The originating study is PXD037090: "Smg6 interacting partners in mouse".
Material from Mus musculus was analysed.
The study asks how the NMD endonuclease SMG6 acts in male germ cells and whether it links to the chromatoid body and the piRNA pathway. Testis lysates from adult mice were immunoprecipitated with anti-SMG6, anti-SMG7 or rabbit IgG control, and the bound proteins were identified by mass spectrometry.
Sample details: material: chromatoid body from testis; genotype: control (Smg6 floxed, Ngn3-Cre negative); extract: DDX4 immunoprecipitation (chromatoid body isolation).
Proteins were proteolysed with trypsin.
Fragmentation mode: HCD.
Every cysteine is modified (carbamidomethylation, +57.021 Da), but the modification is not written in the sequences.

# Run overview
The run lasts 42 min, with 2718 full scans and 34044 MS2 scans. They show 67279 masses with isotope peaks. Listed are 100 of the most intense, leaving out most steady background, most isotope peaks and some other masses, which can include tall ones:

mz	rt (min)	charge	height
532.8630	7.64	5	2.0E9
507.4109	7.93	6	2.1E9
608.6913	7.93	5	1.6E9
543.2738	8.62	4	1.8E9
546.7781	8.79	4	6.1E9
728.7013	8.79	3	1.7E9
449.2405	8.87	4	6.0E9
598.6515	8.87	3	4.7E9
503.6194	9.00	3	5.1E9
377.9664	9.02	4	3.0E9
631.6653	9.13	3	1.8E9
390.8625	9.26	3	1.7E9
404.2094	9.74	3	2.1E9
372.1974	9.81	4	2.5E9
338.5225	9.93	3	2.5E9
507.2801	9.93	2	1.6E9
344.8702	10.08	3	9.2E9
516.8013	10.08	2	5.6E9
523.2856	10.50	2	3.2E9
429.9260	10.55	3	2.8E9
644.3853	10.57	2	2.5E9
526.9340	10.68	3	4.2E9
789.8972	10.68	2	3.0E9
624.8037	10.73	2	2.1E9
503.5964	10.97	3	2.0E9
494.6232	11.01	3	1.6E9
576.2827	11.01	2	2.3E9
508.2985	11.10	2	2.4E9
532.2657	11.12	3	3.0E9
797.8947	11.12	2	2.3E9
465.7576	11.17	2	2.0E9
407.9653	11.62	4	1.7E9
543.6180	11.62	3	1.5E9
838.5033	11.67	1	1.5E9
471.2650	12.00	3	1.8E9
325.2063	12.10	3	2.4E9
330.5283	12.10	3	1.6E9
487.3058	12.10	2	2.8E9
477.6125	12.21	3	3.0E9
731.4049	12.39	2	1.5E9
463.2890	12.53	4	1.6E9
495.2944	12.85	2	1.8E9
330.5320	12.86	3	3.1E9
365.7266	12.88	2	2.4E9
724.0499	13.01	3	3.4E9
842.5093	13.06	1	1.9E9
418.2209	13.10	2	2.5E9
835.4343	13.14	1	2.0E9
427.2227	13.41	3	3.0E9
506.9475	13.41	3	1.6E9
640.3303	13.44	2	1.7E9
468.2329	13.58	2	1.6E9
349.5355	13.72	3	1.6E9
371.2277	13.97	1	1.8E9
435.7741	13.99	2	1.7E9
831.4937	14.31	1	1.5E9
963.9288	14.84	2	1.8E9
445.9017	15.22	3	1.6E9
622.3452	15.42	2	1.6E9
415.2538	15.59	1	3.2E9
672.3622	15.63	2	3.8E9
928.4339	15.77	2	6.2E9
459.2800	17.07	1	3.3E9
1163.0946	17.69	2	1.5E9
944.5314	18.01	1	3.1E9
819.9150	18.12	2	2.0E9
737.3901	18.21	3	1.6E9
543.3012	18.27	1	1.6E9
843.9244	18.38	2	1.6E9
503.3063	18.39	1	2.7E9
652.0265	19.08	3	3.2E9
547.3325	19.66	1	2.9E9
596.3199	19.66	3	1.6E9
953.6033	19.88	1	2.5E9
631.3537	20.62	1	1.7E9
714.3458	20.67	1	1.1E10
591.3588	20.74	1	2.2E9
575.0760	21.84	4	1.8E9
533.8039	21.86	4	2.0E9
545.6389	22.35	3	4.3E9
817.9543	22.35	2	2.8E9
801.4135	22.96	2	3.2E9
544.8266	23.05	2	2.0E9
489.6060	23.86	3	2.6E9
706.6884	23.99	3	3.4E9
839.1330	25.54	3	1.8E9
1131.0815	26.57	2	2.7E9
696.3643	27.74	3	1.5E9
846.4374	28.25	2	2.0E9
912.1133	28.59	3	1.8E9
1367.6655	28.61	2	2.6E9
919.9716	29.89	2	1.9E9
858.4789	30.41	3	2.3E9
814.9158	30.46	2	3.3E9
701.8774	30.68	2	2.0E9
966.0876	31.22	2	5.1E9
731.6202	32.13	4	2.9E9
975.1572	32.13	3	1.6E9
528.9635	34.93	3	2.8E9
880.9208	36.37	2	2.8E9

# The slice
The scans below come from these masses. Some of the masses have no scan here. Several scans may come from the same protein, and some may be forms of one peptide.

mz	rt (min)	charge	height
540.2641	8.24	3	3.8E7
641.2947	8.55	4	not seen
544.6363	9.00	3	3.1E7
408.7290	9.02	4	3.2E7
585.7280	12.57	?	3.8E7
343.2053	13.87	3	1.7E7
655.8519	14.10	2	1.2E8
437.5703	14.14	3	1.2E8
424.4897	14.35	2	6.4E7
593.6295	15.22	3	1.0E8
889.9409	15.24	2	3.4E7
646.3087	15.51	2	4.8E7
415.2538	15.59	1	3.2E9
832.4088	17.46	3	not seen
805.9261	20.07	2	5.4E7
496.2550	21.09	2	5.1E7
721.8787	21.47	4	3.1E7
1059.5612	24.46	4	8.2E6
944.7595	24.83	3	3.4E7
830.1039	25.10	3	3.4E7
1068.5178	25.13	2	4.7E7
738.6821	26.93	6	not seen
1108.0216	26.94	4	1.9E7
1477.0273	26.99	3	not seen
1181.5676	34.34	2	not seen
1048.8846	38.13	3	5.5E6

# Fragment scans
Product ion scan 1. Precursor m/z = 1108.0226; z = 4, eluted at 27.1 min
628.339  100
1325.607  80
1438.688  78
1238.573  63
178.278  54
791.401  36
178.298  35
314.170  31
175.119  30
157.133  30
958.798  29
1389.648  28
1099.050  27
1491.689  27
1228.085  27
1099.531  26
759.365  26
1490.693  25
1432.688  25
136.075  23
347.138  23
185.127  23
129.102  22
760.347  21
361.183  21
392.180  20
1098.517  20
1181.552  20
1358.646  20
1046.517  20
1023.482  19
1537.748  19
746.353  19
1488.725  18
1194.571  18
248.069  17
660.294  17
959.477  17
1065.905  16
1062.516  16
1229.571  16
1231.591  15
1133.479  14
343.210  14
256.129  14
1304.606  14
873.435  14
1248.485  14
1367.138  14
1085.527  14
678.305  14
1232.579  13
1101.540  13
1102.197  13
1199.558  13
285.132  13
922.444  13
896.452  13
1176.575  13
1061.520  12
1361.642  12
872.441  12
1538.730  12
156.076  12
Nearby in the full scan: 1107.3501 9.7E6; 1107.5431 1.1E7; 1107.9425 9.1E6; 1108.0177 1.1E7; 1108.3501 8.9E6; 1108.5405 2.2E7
Peak identities: 156.08 -> y1, 157.13 -> a2, 185.13 -> b2, 314.17 -> b3, 628.34 -> y6, 1133.48 -> y10, 1367.14 -> y25-NH3^2
Proposed sequence: AIELFCVCTNEDPKDRPSAAHIVEALELDGQCCGLSSKH via the M+2 peak
Confidence: toss-up, 60%
Could also be: other (toss-up, 40%)
From: Lymphokine-activated killer T-cell-originated protein kinase (Pbk, Q9JJ78), if the peptide is right

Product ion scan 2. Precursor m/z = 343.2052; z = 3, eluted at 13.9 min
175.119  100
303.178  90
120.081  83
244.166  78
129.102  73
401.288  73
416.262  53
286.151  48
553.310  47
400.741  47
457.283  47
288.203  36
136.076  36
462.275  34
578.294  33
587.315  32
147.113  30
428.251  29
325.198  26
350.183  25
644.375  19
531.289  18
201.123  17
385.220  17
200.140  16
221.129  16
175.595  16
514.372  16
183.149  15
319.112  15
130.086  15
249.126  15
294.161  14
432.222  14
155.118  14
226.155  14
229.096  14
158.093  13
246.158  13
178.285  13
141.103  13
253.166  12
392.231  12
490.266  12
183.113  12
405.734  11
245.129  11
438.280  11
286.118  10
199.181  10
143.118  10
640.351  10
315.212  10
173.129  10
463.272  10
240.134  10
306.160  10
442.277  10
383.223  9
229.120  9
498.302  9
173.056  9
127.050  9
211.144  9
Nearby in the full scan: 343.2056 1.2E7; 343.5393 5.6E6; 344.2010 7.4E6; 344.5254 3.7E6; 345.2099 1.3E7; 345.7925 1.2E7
Peak identities: 158.09 -> y1-NH3, 175.12 -> y1, 200.14 -> a2, 286.15 -> y2-NH3, 303.18 -> y2, 385.22 -> internal-RLD, 392.23 -> y6-NH3^2, 400.74 -> y6^2, 416.26 -> y3, 457.28 -> y7^2, 498.30 -> internal-LRLD, 531.29 -> y4, 644.38 -> y5
Proposed sequence: NLRLDLQR
Confidence: near certain, 99%
Could also be: none
From: 26S proteasome non-ATPase regulatory subunit 5 (Psmd5, Q8BJY1)

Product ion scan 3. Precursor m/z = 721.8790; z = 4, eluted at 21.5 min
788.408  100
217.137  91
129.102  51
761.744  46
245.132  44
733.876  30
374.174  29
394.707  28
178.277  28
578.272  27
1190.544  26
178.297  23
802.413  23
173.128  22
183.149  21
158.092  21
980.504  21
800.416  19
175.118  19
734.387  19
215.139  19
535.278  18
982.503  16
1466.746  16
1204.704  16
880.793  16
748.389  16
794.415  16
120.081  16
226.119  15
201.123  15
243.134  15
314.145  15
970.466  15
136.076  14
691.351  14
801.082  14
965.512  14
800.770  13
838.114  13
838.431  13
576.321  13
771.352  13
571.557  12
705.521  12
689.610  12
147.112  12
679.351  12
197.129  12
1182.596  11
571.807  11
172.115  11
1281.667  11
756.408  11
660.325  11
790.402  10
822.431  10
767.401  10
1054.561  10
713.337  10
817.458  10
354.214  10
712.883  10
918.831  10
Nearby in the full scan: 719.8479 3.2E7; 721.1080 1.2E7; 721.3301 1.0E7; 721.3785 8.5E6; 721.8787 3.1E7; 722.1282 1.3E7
Peak identities: 158.09 -> y1-NH3, 173.13 -> internal-SL-CO, 175.12 -> y1, 201.12 -> internal-SL, 215.14 -> internal-LE-CO, 217.14 -> a2, 226.12 -> internal-PQ, 243.13 -> internal-LE, 245.13 -> b2, 354.21 -> internal-PQK, 374.17 -> b3, 394.71 -> y8^2, 535.28 -> b15^3, 578.27 -> y6, 691.35 -> y7, 733.88 -> y16^2, 761.74 -> y23^3, 788.41 -> y8, 802.41 -> b15^2, 880.79 -> y26^3, 965.51 -> y20^2, 980.50 -> b19^2, 982.50 -> y10, 1054.56 -> b9, 1182.60 -> y12, 1281.67 -> b11, 1466.75 -> y16
Proposed sequence: MLEIDPQKVNIHGGAVSLGHPIGMSGAR
Confidence: near certain, 99%
Could also be: none
From: Acetyl-CoA acetyltransferase, mitochondrial (Acat1, Q8QZT1)

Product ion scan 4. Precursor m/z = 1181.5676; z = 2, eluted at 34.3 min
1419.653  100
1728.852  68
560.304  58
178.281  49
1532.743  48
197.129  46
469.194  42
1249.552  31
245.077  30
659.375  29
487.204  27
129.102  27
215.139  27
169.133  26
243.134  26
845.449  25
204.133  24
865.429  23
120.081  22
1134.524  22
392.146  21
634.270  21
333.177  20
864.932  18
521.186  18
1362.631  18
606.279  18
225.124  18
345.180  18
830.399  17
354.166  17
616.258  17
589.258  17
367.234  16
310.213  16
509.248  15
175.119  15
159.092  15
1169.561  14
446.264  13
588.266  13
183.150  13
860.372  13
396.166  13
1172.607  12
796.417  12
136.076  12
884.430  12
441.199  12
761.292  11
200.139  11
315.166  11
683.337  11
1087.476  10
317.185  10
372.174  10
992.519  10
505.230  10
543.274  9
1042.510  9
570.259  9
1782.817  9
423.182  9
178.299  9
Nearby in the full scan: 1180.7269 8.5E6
Peak identities: 120.08 -> F immonium, 129.10 -> y1-H2O, 159.09 -> W immonium, 169.13 -> internal-PV-CO, 197.13 -> internal-PV, 204.13 -> y2, 215.14 -> a2, 225.12 -> b2-H2O, 243.13 -> b2, 245.08 -> internal-ED, 310.21 -> internal-PVL, 315.17 -> y3-H2O, 333.18 -> y3, 354.17 -> b3-H2O, 367.23 -> internal-PVLG, 372.17 -> b3, 392.15 -> internal-EDF, 446.26 -> y4, 469.19 -> b4-H2O, 487.20 -> b4, 505.23 -> internal-LEDF, 543.27 -> y5-NH3, 560.30 -> y5, 606.28 -> a5, 616.26 -> b5-H2O, 634.27 -> b5, 659.38 -> y6, 830.40 -> b7, 845.45 -> y7, 864.93 -> y15^2, 865.43 -> y15^2 iso1, 1134.52 -> y9, 1249.55 -> y10, 1362.63 -> y11, 1419.65 -> y12, 1532.74 -> y13, 1728.85 -> y15
Proposed sequence: ELEDFPVLGIDCEWVNLEGK
Confidence: near certain, 99%
Could also be: none
From: Exonuclease 3'-5' domain-containing protein 2 (Exd2, Q8VEG4)

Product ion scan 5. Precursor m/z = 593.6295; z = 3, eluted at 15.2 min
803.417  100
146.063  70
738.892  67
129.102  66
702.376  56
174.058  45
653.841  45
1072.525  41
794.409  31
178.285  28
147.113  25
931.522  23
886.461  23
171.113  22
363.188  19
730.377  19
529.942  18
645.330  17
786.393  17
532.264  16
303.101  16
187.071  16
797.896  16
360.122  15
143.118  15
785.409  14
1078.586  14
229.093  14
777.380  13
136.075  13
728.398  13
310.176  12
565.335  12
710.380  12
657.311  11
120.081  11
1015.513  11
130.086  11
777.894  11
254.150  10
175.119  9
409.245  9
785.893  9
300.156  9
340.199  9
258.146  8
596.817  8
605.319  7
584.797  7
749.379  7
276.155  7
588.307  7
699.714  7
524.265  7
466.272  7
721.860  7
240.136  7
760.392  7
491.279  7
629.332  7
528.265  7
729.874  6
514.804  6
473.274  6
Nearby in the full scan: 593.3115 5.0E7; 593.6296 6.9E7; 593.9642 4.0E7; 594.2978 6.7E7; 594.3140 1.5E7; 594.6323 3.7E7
Peak identities: 120.08 -> F immonium, 129.10 -> y1-H2O, 130.09 -> y1-NH3, 143.12 -> internal-GI-CO, 146.06 -> a1, 147.11 -> y1, 171.11 -> internal-GI, 174.06 -> b1, 187.07 -> internal-EG, 229.09 -> internal-NN, 258.15 -> y2-H2O, 276.16 -> y2, 300.16 -> internal-EGI, 303.10 -> b2, 340.20 -> internal-PNK, 360.12 -> b3, 363.19 -> y3, 473.27 -> y4-H2O, 491.28 -> y4, 596.82 -> y10^2, 605.32 -> y5, 645.33 -> y11-NH3^2, 653.84 -> y11^2, 702.38 -> y6, 710.38 -> y12^2, 730.38 -> y13-NH3^2, 738.89 -> y13^2, 785.41 -> y7-H2O, 786.39 -> y7-NH3, 794.41 -> y14-H2O^2, 803.42 -> y7, 931.52 -> y8, 1078.59 -> y9
Proposed sequence: [+42.0106]-MEGINNFKTPNKSEK
Confidence: near certain, 99%
Could also be: none
From: Lymphokine-activated killer T-cell-originated protein kinase (Pbk, Q9JJ78)

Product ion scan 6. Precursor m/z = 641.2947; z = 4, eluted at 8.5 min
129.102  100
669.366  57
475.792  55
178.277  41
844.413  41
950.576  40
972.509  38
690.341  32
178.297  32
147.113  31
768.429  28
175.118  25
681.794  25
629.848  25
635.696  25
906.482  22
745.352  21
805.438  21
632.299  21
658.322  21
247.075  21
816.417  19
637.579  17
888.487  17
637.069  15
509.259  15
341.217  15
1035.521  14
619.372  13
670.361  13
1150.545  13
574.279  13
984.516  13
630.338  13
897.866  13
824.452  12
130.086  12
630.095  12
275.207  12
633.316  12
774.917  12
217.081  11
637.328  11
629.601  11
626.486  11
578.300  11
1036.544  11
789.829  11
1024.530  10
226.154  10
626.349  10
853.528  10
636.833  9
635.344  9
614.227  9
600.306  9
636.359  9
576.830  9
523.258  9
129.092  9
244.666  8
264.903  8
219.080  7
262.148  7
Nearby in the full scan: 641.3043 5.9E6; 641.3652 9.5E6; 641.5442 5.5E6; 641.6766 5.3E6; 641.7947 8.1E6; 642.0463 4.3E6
Peak identities: 129.10 -> y1-H2O, 130.09 -> y1-NH3, 147.11 -> y1, 669.37 -> y6, 681.79 -> b13^2, 745.35 -> y14^2, 768.43 -> y7, 789.83 -> b15^2, 897.87 -> b17^2, 984.52 -> y9
Proposed sequence: RGSEKEEGEASSDSESEVGQSHIK
Confidence: very likely, 90%
Could also be: none
From: NK-tumor recognition protein (Nktr, P30415)

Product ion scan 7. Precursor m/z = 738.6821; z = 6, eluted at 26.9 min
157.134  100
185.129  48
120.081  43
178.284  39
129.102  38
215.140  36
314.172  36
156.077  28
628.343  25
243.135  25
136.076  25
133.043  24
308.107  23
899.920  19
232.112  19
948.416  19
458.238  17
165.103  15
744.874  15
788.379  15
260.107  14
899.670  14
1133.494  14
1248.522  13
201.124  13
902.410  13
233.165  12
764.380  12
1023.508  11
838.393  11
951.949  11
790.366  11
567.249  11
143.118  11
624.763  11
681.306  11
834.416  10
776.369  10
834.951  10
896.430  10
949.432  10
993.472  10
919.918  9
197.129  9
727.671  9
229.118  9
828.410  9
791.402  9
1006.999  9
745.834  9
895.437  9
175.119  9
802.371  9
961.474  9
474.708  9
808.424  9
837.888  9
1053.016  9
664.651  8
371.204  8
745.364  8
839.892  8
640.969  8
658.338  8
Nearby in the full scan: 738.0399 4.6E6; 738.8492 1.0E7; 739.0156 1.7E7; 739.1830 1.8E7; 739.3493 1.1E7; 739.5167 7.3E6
Peak identities: 120.08 -> F immonium, 133.04 -> C(cam) immonium, 156.08 -> y1, 157.13 -> a2, 185.13 -> b2, 201.12 -> internal-LS, 215.14 -> internal-IE-CO, 229.12 -> internal-VE, 232.11 -> internal-CV-CO, 243.14 -> internal-IE, 260.11 -> internal-CV, 308.11 -> internal-FC, 314.17 -> b3, 371.20 -> y3, 458.24 -> y4, 474.71 -> y8^2, 567.25 -> y10^2, 624.76 -> y11^2, 628.34 -> y6, 681.31 -> y12^2, 745.83 -> y13^2, 788.38 -> y7, 802.37 -> y14^2, 837.89 -> y15^2, 838.39 -> y15^2 iso1, 902.41 -> y16^2, 948.42 -> y8, 951.95 -> y17^2, 993.47 -> b8, 1133.49 -> y10, 1248.52 -> y11
Proposed sequence: AIELFCVCTNEDPKDRPSAAHIVEALELDGQCCGLSSKH
Confidence: very likely, 90%
Could also be: none
From: Lymphokine-activated killer T-cell-originated protein kinase (Pbk, Q9JJ78)

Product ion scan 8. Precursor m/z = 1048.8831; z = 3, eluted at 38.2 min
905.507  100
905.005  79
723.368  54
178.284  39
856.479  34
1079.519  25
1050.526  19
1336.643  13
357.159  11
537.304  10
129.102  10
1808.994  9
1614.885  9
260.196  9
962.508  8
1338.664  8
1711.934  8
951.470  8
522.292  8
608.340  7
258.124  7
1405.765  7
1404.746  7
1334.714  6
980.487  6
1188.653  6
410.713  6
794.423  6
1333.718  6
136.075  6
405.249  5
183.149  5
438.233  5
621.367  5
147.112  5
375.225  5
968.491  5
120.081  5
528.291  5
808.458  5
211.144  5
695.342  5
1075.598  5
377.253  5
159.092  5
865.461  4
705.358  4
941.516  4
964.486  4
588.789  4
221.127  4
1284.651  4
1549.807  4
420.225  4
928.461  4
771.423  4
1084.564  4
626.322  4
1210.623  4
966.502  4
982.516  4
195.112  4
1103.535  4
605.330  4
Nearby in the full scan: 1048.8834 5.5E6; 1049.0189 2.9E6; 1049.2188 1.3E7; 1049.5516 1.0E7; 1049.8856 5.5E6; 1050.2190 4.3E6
Peak identities: 120.08 -> F immonium, 129.10 -> y1-H2O, 147.11 -> y1, 159.09 -> W immonium, 258.12 -> b2, 260.20 -> y2, 357.16 -> internal-PMQ, 375.23 -> y3, 405.25 -> internal-PPPI, 420.23 -> internal-QPPP, 438.23 -> internal-PPGSV, 522.29 -> y4, 537.30 -> internal-PPGSVV, 605.33 -> internal-PPPIAE, 621.37 -> y5, 695.34 -> b7, 794.42 -> b8, 856.48 -> y15^2, 865.46 -> b9, 905.01 -> y16^2, 905.51 -> y16^2 iso1, 980.49 -> b10, 1333.72 -> y11, 1334.71 -> y11 iso1, 1336.64 -> b13, 1404.75 -> y12, 1614.89 -> y14, 1711.93 -> y15, 1808.99 -> y16
Proposed sequence: AWPPGSVVADPMQPPPIAEEIDLLVFDLK
Confidence: near certain, 99%
Could also be: none
From: F-box/WD repeat-containing protein 5 (Fbxw5, Q9QXW2)

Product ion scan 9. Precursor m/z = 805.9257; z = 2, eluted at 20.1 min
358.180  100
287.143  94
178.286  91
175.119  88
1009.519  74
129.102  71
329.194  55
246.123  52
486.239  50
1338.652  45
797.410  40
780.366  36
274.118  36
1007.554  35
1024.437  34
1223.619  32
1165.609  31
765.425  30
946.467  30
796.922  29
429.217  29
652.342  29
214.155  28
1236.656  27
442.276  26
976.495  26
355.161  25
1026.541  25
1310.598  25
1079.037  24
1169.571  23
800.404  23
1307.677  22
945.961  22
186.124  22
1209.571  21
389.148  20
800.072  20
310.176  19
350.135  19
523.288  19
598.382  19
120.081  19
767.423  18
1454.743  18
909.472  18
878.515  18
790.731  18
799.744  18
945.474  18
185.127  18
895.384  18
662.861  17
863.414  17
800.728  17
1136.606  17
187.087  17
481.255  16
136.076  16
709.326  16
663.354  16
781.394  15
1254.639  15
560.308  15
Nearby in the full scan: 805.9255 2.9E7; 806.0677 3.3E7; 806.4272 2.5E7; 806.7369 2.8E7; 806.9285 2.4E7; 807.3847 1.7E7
Peak identities: 175.12 -> y1, 287.14 -> b2, 329.19 -> y3, 358.18 -> b3, 429.22 -> b4, 442.28 -> y4, 486.24 -> b5, 598.38 -> y5, 662.86 -> y14^2, 767.42 -> y7-NH3, 796.92 -> precursor-H2O^2, 797.41 -> precursor-NH3^2, 1009.52 -> y10-NH3, 1026.54 -> y10, 1165.61 -> y12-NH3, 1169.57 -> b12, 1236.66 -> y13-NH3, 1307.68 -> y14-NH3
Proposed sequence: [+42.0106]-MLAAGVGGQGERLPGR
Confidence: near certain, 99%
Could also be: none
From: Histone deacetylase complex subunit SAP18 (Sap18b, E9Q317)

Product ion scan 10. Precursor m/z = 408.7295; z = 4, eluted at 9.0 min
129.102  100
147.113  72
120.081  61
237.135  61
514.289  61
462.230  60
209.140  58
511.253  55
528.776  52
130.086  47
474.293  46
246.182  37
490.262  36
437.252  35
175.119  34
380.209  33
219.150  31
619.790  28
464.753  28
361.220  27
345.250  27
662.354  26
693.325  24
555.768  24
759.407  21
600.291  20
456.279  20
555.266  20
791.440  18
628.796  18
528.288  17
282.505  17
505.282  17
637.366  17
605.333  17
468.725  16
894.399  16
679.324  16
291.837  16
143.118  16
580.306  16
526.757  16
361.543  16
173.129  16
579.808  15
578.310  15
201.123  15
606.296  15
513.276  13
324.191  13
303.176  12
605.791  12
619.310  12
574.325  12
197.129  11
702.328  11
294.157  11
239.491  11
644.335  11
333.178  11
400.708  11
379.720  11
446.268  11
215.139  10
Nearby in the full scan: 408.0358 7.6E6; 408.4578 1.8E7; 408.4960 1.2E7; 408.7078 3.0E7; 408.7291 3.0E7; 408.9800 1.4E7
Peak identities: 129.10 -> y1-H2O, 130.09 -> y1-NH3, 147.11 -> y1, 173.13 -> y3^2, 209.14 -> a2, 237.14 -> b2, 246.18 -> y2, 291.84 -> b8^3, 294.16 -> b3, 324.19 -> b9^3, 345.25 -> y3, 380.21 -> y7^2, 437.25 -> b8^2, 456.28 -> y4-H2O, 474.29 -> y4, 505.28 -> b10-H2O^2, 514.29 -> b10^2, 579.81 -> b11^2, 580.31 -> b11^2 iso1, 605.33 -> y5, 644.34 -> b12^2, 662.35 -> y6, 759.41 -> y7
Proposed sequence: HVGKKPPEPGMEVVK
Confidence: near certain, 99%
Could also be: none
From: Phosphoribosylformylglycinamidine synthase (Pfas, Q5SUR0)

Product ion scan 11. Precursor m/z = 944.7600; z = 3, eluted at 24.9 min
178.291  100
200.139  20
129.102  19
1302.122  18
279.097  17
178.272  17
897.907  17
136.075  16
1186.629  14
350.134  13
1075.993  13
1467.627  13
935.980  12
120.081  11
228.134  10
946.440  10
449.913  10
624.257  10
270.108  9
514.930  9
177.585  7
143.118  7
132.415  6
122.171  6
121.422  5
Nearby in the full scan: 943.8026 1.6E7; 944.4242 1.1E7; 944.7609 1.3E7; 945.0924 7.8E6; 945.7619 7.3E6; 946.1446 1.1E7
Peak identities: none
Proposed sequence: no confident match

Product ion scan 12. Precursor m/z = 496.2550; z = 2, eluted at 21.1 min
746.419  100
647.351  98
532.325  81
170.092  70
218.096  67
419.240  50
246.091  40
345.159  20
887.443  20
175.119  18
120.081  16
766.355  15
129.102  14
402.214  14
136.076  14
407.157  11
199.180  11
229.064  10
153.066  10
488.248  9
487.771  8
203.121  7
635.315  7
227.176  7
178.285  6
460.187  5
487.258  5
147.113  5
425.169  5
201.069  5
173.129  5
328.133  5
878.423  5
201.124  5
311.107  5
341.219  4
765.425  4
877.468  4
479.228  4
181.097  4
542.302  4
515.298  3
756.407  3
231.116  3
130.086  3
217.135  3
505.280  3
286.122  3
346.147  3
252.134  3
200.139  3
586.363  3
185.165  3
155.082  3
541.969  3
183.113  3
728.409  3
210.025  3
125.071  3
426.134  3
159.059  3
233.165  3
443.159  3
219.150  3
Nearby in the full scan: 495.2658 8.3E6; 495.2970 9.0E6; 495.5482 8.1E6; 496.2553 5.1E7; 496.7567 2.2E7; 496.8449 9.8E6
Peak identities: 120.08 -> F immonium, 175.12 -> y1, 203.12 -> internal-MV-CO, 218.10 -> a2, 229.06 -> b2-NH3, 231.12 -> internal-MV, 246.09 -> b2, 328.13 -> b3-NH3, 345.16 -> b3, 402.21 -> y3-NH3, 419.24 -> y3, 443.16 -> b4-NH3, 460.19 -> b4, 515.30 -> y4-NH3, 532.33 -> y4, 647.35 -> y5, 728.41 -> y6-H2O, 746.42 -> y6, 877.47 -> y7
Proposed sequence: NMVDIPFR
Confidence: near certain, 99%
Could also be: none
From: Exonuclease 3'-5' domain-containing protein 2 (Exd2, Q8VEG4)

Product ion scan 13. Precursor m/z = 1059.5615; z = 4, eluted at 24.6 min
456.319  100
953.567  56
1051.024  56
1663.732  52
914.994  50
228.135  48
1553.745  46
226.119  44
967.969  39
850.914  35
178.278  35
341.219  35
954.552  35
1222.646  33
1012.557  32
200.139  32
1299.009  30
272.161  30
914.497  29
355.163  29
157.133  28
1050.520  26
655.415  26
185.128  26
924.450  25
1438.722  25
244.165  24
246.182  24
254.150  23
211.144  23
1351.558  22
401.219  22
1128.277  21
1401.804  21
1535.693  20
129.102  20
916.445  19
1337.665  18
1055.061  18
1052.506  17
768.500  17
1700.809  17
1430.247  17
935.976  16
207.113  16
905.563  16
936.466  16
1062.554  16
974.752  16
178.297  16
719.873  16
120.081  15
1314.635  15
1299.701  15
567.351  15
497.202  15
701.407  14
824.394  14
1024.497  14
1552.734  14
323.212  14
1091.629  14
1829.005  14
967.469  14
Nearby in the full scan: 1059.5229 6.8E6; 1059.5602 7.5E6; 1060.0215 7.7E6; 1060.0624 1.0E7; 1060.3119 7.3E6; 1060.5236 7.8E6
Peak identities: 129.10 -> y1-H2O, 200.14 -> a2, 228.14 -> b2, 244.17 -> y2, 323.21 -> b3-H2O, 341.22 -> b3, 355.16 -> internal-PQE, 701.41 -> y13^2, 914.50 -> y17^2, 914.99 -> y17^2 iso1, 953.57 -> y9, 1012.56 -> y19^2, 1055.06 -> precursor-NH3^4, 1401.80 -> y13, 1430.25 -> y26^2
Proposed sequence: QVLPQESAPTPQVPHTIQQMPVPEEAPTLHPLTPLTSPK via the M+1 peak
Confidence: toss-up, 60%
Could also be: other (toss-up, 40%)
From: SH3 domain-containing protein 21 (Sh3d21, Q7TSG5), if the peptide is right

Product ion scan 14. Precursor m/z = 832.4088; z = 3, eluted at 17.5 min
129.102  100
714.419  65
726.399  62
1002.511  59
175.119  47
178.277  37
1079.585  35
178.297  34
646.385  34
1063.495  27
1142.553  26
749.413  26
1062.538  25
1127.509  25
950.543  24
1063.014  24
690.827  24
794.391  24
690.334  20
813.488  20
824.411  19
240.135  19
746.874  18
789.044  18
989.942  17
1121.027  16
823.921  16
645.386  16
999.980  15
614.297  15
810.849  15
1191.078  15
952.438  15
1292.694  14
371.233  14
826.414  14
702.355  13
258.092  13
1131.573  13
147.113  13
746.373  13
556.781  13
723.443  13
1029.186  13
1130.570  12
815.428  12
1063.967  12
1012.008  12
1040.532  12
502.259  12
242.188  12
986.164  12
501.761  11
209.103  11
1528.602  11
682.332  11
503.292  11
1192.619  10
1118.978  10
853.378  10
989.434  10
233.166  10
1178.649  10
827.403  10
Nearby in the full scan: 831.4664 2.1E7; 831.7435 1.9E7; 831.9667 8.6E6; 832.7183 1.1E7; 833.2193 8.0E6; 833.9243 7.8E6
Peak identities: 175.12 -> y1, 501.76 -> y8^2, 502.26 -> y8^2 iso1, 503.29 -> y4, 682.33 -> b11^2, 746.87 -> b12^2, 794.39 -> y19^3, 826.41 -> precursor-NH3^3, 1002.51 -> y8, 1012.01 -> y16^2, 1062.54 -> y17^2, 1131.57 -> y9, 1142.55 -> y18^2, 1191.08 -> y19^2
Proposed sequence: LPCTCHRPELVQ[+0.9840]PCLEQSLR via the M+1 peak
Confidence: toss-up, 60%
Could also be: other (toss-up, 40%)
From: Aldo-keto reductase family 1, member C-like (Akr1cl, Q3UXL1), if the peptide is right

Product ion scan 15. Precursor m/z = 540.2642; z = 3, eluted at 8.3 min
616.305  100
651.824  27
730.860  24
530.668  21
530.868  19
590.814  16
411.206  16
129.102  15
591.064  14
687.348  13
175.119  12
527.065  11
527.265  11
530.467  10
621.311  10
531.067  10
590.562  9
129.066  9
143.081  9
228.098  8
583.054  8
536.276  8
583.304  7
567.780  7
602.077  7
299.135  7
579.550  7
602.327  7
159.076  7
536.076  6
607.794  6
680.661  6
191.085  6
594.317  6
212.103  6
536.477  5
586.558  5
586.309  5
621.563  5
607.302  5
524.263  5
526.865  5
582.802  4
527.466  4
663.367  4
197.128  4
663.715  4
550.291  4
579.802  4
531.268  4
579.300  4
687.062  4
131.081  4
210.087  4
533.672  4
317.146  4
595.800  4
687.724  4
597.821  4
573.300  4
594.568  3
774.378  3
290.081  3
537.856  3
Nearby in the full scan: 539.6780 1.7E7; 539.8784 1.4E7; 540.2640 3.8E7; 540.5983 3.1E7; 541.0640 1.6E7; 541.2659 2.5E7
Peak identities: 131.08 -> a2, 159.08 -> b2, 175.12 -> y1, 228.10 -> b3-H2O, 299.14 -> b4-H2O, 317.15 -> b4, 524.26 -> y10^2, 567.78 -> y11^2, 607.30 -> y12-H2O^2, 607.79 -> y12-NH3^2, 616.31 -> y12^2, 651.82 -> y13^2, 687.35 -> y14^2, 730.86 -> y15^2, 774.38 -> y16^2
Proposed sequence: ASSAAPSGSGEAESVRR
Confidence: near certain, 99%
Could also be: none
From: Pantothenate kinase 2, mitochondrial (Pank2, Q7M753)

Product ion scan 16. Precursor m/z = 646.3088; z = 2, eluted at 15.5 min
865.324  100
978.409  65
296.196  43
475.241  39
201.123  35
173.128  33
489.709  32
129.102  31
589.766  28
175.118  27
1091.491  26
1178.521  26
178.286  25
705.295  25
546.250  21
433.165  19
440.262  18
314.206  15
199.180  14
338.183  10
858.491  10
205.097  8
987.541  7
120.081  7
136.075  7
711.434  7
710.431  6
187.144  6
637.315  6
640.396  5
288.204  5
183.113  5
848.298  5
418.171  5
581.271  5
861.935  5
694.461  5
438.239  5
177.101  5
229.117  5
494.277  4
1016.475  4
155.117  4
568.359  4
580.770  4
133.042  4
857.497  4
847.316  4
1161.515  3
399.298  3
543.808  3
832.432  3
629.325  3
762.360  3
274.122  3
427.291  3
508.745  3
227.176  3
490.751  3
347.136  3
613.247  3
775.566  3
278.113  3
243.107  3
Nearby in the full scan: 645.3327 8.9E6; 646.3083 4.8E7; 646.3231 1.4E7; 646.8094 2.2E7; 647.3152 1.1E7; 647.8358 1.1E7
Peak identities: 133.04 -> C(cam) immonium, 136.08 -> Y immonium, 173.13 -> a2, 175.12 -> y1, 183.11 -> b2-H2O, 199.18 -> internal-LL-CO, 201.12 -> b2, 227.18 -> internal-LL, 274.12 -> internal-LC, 296.20 -> b3-H2O, 314.21 -> b3, 338.18 -> y2, 399.30 -> a4, 427.29 -> b4, 433.17 -> y6^2, 475.24 -> y3, 489.71 -> y7^2, 546.25 -> y8^2, 589.77 -> y9^2, 705.30 -> y5, 847.32 -> y6-H2O, 848.30 -> y6-NH3, 865.32 -> y6, 978.41 -> y7, 1091.49 -> y8, 1178.52 -> y9
Proposed sequence: ISLLCDDHYR
Confidence: near certain, 99%
Could also be: none
From: Lymphokine-activated killer T-cell-originated protein kinase (Pbk, Q9JJ78)

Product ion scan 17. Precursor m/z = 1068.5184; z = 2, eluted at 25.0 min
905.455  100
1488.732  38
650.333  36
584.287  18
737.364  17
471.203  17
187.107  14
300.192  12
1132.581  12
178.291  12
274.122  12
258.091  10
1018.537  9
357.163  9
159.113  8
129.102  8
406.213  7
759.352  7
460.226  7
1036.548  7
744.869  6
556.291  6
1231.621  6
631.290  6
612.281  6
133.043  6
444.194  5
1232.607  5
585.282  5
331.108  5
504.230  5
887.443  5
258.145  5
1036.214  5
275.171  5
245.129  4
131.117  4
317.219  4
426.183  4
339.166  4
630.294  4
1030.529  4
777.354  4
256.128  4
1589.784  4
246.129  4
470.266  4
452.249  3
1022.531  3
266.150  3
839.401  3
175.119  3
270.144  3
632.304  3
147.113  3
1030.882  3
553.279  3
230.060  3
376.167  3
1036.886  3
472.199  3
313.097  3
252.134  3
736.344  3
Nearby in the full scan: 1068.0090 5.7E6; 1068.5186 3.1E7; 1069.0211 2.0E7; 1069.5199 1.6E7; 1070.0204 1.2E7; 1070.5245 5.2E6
Peak identities: 129.10 -> y1-H2O, 133.04 -> C(cam) immonium, 147.11 -> y1, 159.11 -> a2, 187.11 -> b2, 245.13 -> internal-PF, 246.13 -> internal-LC-CO, 256.13 -> internal-PAS, 258.09 -> internal-PC, 258.15 -> y2-NH3, 274.12 -> internal-LC, 275.17 -> y2, 300.19 -> b3, 376.17 -> internal-PFM, 406.21 -> y3, 460.23 -> b4, 471.20 -> internal-PCVN, 504.23 -> internal-PFMQ, 553.28 -> y4, 584.29 -> internal-PCVNI, 630.29 -> b6-H2O, 631.29 -> internal-PASPFM, 650.33 -> y5, 737.36 -> y6, 744.87 -> y13^2, 887.44 -> y8-H2O, 905.46 -> y8, 1018.54 -> y9, 1132.58 -> y10, 1488.73 -> y13, 1589.78 -> y14
Proposed sequence: SVLCSTPCVNIPASPFMQK
Confidence: near certain, 99%
Could also be: none
From: Lymphokine-activated killer T-cell-originated protein kinase (Pbk, Q9JJ78)

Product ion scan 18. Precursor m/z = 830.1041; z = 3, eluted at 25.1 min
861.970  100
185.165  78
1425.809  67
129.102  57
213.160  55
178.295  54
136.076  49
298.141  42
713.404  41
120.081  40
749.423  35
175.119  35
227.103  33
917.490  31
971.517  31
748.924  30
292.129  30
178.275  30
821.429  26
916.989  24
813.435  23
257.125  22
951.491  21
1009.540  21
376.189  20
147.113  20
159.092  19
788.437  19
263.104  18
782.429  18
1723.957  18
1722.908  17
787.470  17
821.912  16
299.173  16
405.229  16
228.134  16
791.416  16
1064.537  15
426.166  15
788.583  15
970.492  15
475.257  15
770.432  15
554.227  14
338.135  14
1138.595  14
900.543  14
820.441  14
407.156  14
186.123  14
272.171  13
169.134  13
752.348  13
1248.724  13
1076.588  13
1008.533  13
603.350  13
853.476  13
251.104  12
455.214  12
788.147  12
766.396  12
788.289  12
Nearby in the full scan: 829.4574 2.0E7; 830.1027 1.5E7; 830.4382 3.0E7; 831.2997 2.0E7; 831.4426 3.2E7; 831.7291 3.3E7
Peak identities: 120.08 -> F immonium, 129.10 -> y1-H2O, 136.08 -> Y immonium, 147.11 -> y1, 185.17 -> a2, 186.12 -> internal-KG, 213.16 -> b2, 227.10 -> internal-PE, 263.10 -> internal-FD, 292.13 -> internal-YQ, 298.14 -> internal-PEA, 376.19 -> internal-LFD, 407.16 -> internal-DYQ, 426.17 -> internal-FDY, 455.21 -> internal-PDEL, 475.26 -> b4, 554.23 -> internal-FDYQ, 713.40 -> y13^2, 748.92 -> y14^2, 749.42 -> y14^2 iso1, 770.43 -> y7-NH3, 787.47 -> y7, 813.44 -> y15^2, 861.97 -> y16^2, 900.54 -> y8, 916.99 -> y17-H2O^2, 917.49 -> y17-NH3^2, 970.49 -> b17-H2O^2, 1138.60 -> y20^2, 1425.81 -> y13, 1722.91 -> y16
Proposed sequence: VLFDYQPEAPDELALQKGDLVK
Confidence: very likely, 90%
Could also be: none
From: SH3 domain-containing protein 21 (Sh3d21, Q7TSG5)

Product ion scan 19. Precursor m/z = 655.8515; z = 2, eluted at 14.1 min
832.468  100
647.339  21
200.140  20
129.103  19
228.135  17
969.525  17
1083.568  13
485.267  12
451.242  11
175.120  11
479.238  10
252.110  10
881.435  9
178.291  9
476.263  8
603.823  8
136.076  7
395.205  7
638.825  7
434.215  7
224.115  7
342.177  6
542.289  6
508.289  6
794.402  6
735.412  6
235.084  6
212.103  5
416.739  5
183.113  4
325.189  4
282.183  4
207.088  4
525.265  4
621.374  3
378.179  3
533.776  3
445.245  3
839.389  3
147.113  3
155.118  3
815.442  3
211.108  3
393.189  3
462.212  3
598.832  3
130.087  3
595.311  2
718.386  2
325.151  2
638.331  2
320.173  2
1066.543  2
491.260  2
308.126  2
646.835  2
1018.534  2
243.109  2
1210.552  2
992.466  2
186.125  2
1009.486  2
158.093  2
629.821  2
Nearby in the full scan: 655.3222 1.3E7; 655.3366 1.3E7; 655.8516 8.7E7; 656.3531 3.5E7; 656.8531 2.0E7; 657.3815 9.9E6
Peak identities: 136.08 -> Y immonium, 158.09 -> y1-NH3, 175.12 -> y1, 200.14 -> a2, 211.11 -> b2-NH3, 212.10 -> internal-PN, 224.12 -> internal-NH-CO, 228.14 -> b2, 252.11 -> internal-NH, 320.17 -> y2-H2O, 325.15 -> b3-NH3, 325.19 -> internal-PNI, 342.18 -> b3, 378.18 -> y3-NH3, 395.21 -> y3, 416.74 -> y7^2, 451.24 -> a4, 462.21 -> b4-NH3, 479.24 -> b4, 485.27 -> y8^2, 491.26 -> y4-NH3, 508.29 -> y4, 533.78 -> y9-NH3^2, 542.29 -> y9^2, 598.83 -> y10^2, 621.37 -> y5, 647.34 -> precursor-NH3^2, 718.39 -> y6-NH3, 735.41 -> y6, 815.44 -> y7-NH3, 832.47 -> y7, 969.53 -> y8, 1066.54 -> y9-NH3, 1083.57 -> y9
Proposed sequence: NLNHPNIIGYR
Confidence: near certain, 99%
Could also be: none
From: Lymphokine-activated killer T-cell-originated protein kinase (Pbk, Q9JJ78)

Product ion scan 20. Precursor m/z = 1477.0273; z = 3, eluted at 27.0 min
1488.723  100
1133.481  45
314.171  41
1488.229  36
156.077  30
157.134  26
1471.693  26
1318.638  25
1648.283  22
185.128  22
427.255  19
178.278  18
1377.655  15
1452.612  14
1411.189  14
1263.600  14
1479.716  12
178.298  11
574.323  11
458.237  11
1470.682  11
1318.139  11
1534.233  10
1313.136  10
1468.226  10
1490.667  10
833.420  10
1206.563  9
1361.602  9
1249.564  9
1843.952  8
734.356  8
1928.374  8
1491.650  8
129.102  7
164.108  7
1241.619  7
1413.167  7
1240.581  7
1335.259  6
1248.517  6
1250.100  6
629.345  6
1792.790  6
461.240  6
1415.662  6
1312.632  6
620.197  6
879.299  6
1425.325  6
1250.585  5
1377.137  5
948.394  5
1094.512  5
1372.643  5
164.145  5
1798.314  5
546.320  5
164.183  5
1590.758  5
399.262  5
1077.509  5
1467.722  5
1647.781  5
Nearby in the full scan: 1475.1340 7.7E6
Peak identities: 156.08 -> y1, 157.13 -> a2, 185.13 -> b2, 314.17 -> b3, 399.26 -> a4, 427.26 -> b4, 458.24 -> y4, 574.32 -> b5, 734.36 -> b6, 833.42 -> b7, 948.39 -> y8, 1094.51 -> b9, 1133.48 -> y10, 1206.56 -> b21^2, 1248.52 -> y11, 1312.63 -> b23^2, 1313.14 -> b23^2 iso1, 1318.14 -> y24^2, 1318.64 -> y24^2 iso1, 1361.60 -> y12, 1452.61 -> b12, 1470.68 -> precursor-NH3^3, 1479.72 -> y27-NH3^2, 1488.23 -> y27^2, 1488.72 -> y27^2 iso1, 1647.78 -> b29^2, 1648.28 -> b29^2 iso1, 1792.79 -> b15
Proposed sequence: AIELFCVCTNEDPKDRPSAAHIVEALELDGQCCGLSSKH via the M+2 peak
Confidence: likely, 65%
Could also be: AIELFCVCTN[+0.9840]EDPKDRPSAAHIVEALELDGQCCGLSSKH via the M+1 peak (long shot, 25%)
Deamidation and a 13C precursor both add about 1 Da.
From: Lymphokine-activated killer T-cell-originated protein kinase (Pbk, Q9JJ78)

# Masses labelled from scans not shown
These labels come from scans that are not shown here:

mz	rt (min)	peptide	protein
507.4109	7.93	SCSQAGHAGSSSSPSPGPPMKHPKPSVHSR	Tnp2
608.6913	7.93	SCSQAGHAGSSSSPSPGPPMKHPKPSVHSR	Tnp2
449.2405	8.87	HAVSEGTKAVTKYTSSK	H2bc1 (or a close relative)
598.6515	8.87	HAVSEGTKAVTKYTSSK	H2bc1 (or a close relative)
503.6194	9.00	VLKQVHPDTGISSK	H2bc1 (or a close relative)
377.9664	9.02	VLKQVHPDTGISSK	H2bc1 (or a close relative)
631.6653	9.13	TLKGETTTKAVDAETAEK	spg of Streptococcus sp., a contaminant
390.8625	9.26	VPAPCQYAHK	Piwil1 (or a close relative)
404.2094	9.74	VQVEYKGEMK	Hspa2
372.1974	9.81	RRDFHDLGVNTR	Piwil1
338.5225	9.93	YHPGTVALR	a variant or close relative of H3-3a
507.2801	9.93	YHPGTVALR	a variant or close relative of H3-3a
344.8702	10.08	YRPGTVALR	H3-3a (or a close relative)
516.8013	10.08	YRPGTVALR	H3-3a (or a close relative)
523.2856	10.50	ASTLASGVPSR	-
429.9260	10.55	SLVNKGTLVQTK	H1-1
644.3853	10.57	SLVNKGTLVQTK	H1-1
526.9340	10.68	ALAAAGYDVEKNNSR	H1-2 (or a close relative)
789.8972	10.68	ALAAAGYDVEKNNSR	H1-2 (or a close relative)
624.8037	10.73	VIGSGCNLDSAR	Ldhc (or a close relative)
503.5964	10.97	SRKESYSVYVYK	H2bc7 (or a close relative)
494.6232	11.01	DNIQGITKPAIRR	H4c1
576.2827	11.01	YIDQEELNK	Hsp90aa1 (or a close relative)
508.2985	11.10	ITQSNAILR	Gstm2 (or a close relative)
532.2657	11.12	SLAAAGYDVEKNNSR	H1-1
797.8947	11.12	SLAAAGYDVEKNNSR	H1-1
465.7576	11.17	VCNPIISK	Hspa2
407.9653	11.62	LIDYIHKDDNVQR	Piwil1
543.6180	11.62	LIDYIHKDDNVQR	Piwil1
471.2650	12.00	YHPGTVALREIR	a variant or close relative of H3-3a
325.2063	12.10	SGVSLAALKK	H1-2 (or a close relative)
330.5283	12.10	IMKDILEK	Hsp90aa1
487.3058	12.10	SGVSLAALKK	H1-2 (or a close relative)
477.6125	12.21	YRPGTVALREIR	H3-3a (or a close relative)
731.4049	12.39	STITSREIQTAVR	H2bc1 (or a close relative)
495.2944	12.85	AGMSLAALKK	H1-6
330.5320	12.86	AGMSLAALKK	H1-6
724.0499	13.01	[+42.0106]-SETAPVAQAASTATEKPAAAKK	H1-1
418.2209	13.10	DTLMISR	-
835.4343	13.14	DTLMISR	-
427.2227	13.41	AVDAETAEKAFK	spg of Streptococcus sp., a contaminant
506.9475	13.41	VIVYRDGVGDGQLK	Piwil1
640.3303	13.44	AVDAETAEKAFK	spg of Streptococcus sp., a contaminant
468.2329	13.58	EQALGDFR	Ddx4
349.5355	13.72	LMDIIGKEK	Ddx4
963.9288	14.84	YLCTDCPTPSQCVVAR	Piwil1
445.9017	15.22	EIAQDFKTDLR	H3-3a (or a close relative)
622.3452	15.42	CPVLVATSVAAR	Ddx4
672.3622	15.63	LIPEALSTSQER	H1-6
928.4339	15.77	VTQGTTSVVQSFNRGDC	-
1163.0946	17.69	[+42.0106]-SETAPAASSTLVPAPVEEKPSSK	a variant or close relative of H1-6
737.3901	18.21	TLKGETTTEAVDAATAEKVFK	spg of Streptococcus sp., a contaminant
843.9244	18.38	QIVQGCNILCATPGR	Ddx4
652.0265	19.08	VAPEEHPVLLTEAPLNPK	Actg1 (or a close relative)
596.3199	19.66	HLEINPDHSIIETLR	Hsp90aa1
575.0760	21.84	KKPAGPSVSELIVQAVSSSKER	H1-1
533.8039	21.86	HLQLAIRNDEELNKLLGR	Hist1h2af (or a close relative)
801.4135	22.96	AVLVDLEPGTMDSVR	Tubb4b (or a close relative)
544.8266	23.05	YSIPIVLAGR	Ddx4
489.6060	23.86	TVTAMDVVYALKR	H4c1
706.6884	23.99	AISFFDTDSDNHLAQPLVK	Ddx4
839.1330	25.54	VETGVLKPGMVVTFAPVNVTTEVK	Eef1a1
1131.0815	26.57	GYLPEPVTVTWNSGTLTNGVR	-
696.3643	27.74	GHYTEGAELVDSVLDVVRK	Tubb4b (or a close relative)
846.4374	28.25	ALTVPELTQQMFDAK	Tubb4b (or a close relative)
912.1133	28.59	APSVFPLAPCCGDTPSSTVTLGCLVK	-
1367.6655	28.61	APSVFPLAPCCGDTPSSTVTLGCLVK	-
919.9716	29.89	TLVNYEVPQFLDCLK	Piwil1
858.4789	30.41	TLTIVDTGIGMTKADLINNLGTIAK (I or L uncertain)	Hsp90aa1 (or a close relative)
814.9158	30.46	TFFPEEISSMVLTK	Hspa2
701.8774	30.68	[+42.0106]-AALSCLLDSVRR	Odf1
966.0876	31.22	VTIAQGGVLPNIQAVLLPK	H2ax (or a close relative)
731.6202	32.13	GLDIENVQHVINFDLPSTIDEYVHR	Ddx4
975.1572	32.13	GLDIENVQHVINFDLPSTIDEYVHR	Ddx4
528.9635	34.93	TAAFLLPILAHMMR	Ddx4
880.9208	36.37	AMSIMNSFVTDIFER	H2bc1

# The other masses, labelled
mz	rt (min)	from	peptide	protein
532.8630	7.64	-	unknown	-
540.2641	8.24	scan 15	ASSAAPSGSGEAESVRR	Pank2
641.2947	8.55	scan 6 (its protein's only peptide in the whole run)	RGSEKEEGEASSDSESEVGQSHIK	Nktr (rests on one peptide)
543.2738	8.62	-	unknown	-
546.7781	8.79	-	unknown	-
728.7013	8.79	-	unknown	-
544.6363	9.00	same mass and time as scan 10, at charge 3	HVGKKPPEPGMEVVK	Pfas
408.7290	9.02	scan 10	HVGKKPPEPGMEVVK	Pfas
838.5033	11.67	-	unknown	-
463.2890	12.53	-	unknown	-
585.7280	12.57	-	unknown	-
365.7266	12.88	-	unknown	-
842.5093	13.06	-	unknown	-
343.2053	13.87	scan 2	NLRLDLQR	Psmd5
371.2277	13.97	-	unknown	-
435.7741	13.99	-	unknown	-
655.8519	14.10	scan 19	NLNHPNIIGYR	Pbk
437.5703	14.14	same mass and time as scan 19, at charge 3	NLNHPNIIGYR	Pbk
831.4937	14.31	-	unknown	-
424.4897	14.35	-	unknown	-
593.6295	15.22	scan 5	[+42.0106]-MEGINNFKTPNKSEK	Pbk
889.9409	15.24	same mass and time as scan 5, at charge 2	[+42.0106]-MEGINNFKTPNKSEK	Pbk
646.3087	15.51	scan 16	ISLLCDDHYR	Pbk
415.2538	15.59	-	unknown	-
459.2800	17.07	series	probably a PEG-type polymer or detergent, in a series 44.026 Da apart in neutral mass	-
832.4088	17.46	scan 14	LPCTCHRPELVQ[+0.9840]PCLEQSLR via the M+1 peak (uncertain)	Akr1cl, if the peptide is right
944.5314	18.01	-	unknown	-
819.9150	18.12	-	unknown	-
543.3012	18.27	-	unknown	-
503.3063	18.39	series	probably a PEG-type polymer or detergent, in a series 44.026 Da apart in neutral mass	-
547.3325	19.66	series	probably a PEG-type polymer or detergent, in a series 44.026 Da apart in neutral mass	-
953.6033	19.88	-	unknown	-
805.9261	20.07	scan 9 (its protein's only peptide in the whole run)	[+42.0106]-MLAAGVGGQGERLPGR	Sap18b (rests on one peptide)
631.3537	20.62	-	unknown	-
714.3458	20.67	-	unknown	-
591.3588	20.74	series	probably a PEG-type polymer or detergent, in a series 44.026 Da apart in neutral mass	-
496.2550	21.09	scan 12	NMVDIPFR	Exd2
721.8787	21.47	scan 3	MLEIDPQKVNIHGGAVSLGHPIGMSGAR	Acat1
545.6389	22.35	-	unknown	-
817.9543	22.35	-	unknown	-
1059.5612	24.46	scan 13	QVLPQESAPTPQVPHTIQQMPVPEEAPTLHPLTPLTSPK via the M+1 peak (uncertain)	Sh3d21, if the peptide is right
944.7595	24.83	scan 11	unknown	-
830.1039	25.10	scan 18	VLFDYQPEAPDELALQKGDLVK	Sh3d21
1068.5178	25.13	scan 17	SVLCSTPCVNIPASPFMQK	Pbk
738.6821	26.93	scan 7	AIELFCVCTNEDPKDRPSAAHIVEALELDGQCCGLSSKH	Pbk
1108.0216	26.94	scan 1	AIELFCVCTNEDPKDRPSAAHIVEALELDGQCCGLSSKH via the M+2 peak (uncertain)	Pbk, if the peptide is right
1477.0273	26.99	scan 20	AIELFCVCTNEDPKDRPSAAHIVEALELDGQCCGLSSKH via the M+2 peak (uncertain)	Pbk
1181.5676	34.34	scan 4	ELEDFPVLGIDCEWVNLEGK	Exd2
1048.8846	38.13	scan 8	AWPPGSVVADPMQPPPIAEEIDLLVFDLK	Fbxw5

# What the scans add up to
- Scans 4 and 12: 2 peptides of Exonuclease 3'-5' domain-containing protein 2 (Exd2, Q8VEG4). These scans cover residues 127-146 and 315-322 of its 650 residues.
- Scans 5, 7, 16, 17, 19 and 20: 5 peptides of Lymphokine-activated killer T-cell-originated protein kinase (Pbk, Q9JJ78). These scans cover residues 1-15, 18-36, 65-74, 90-100 and 292-330 of its 330 residues. Scan 1 may belong here too.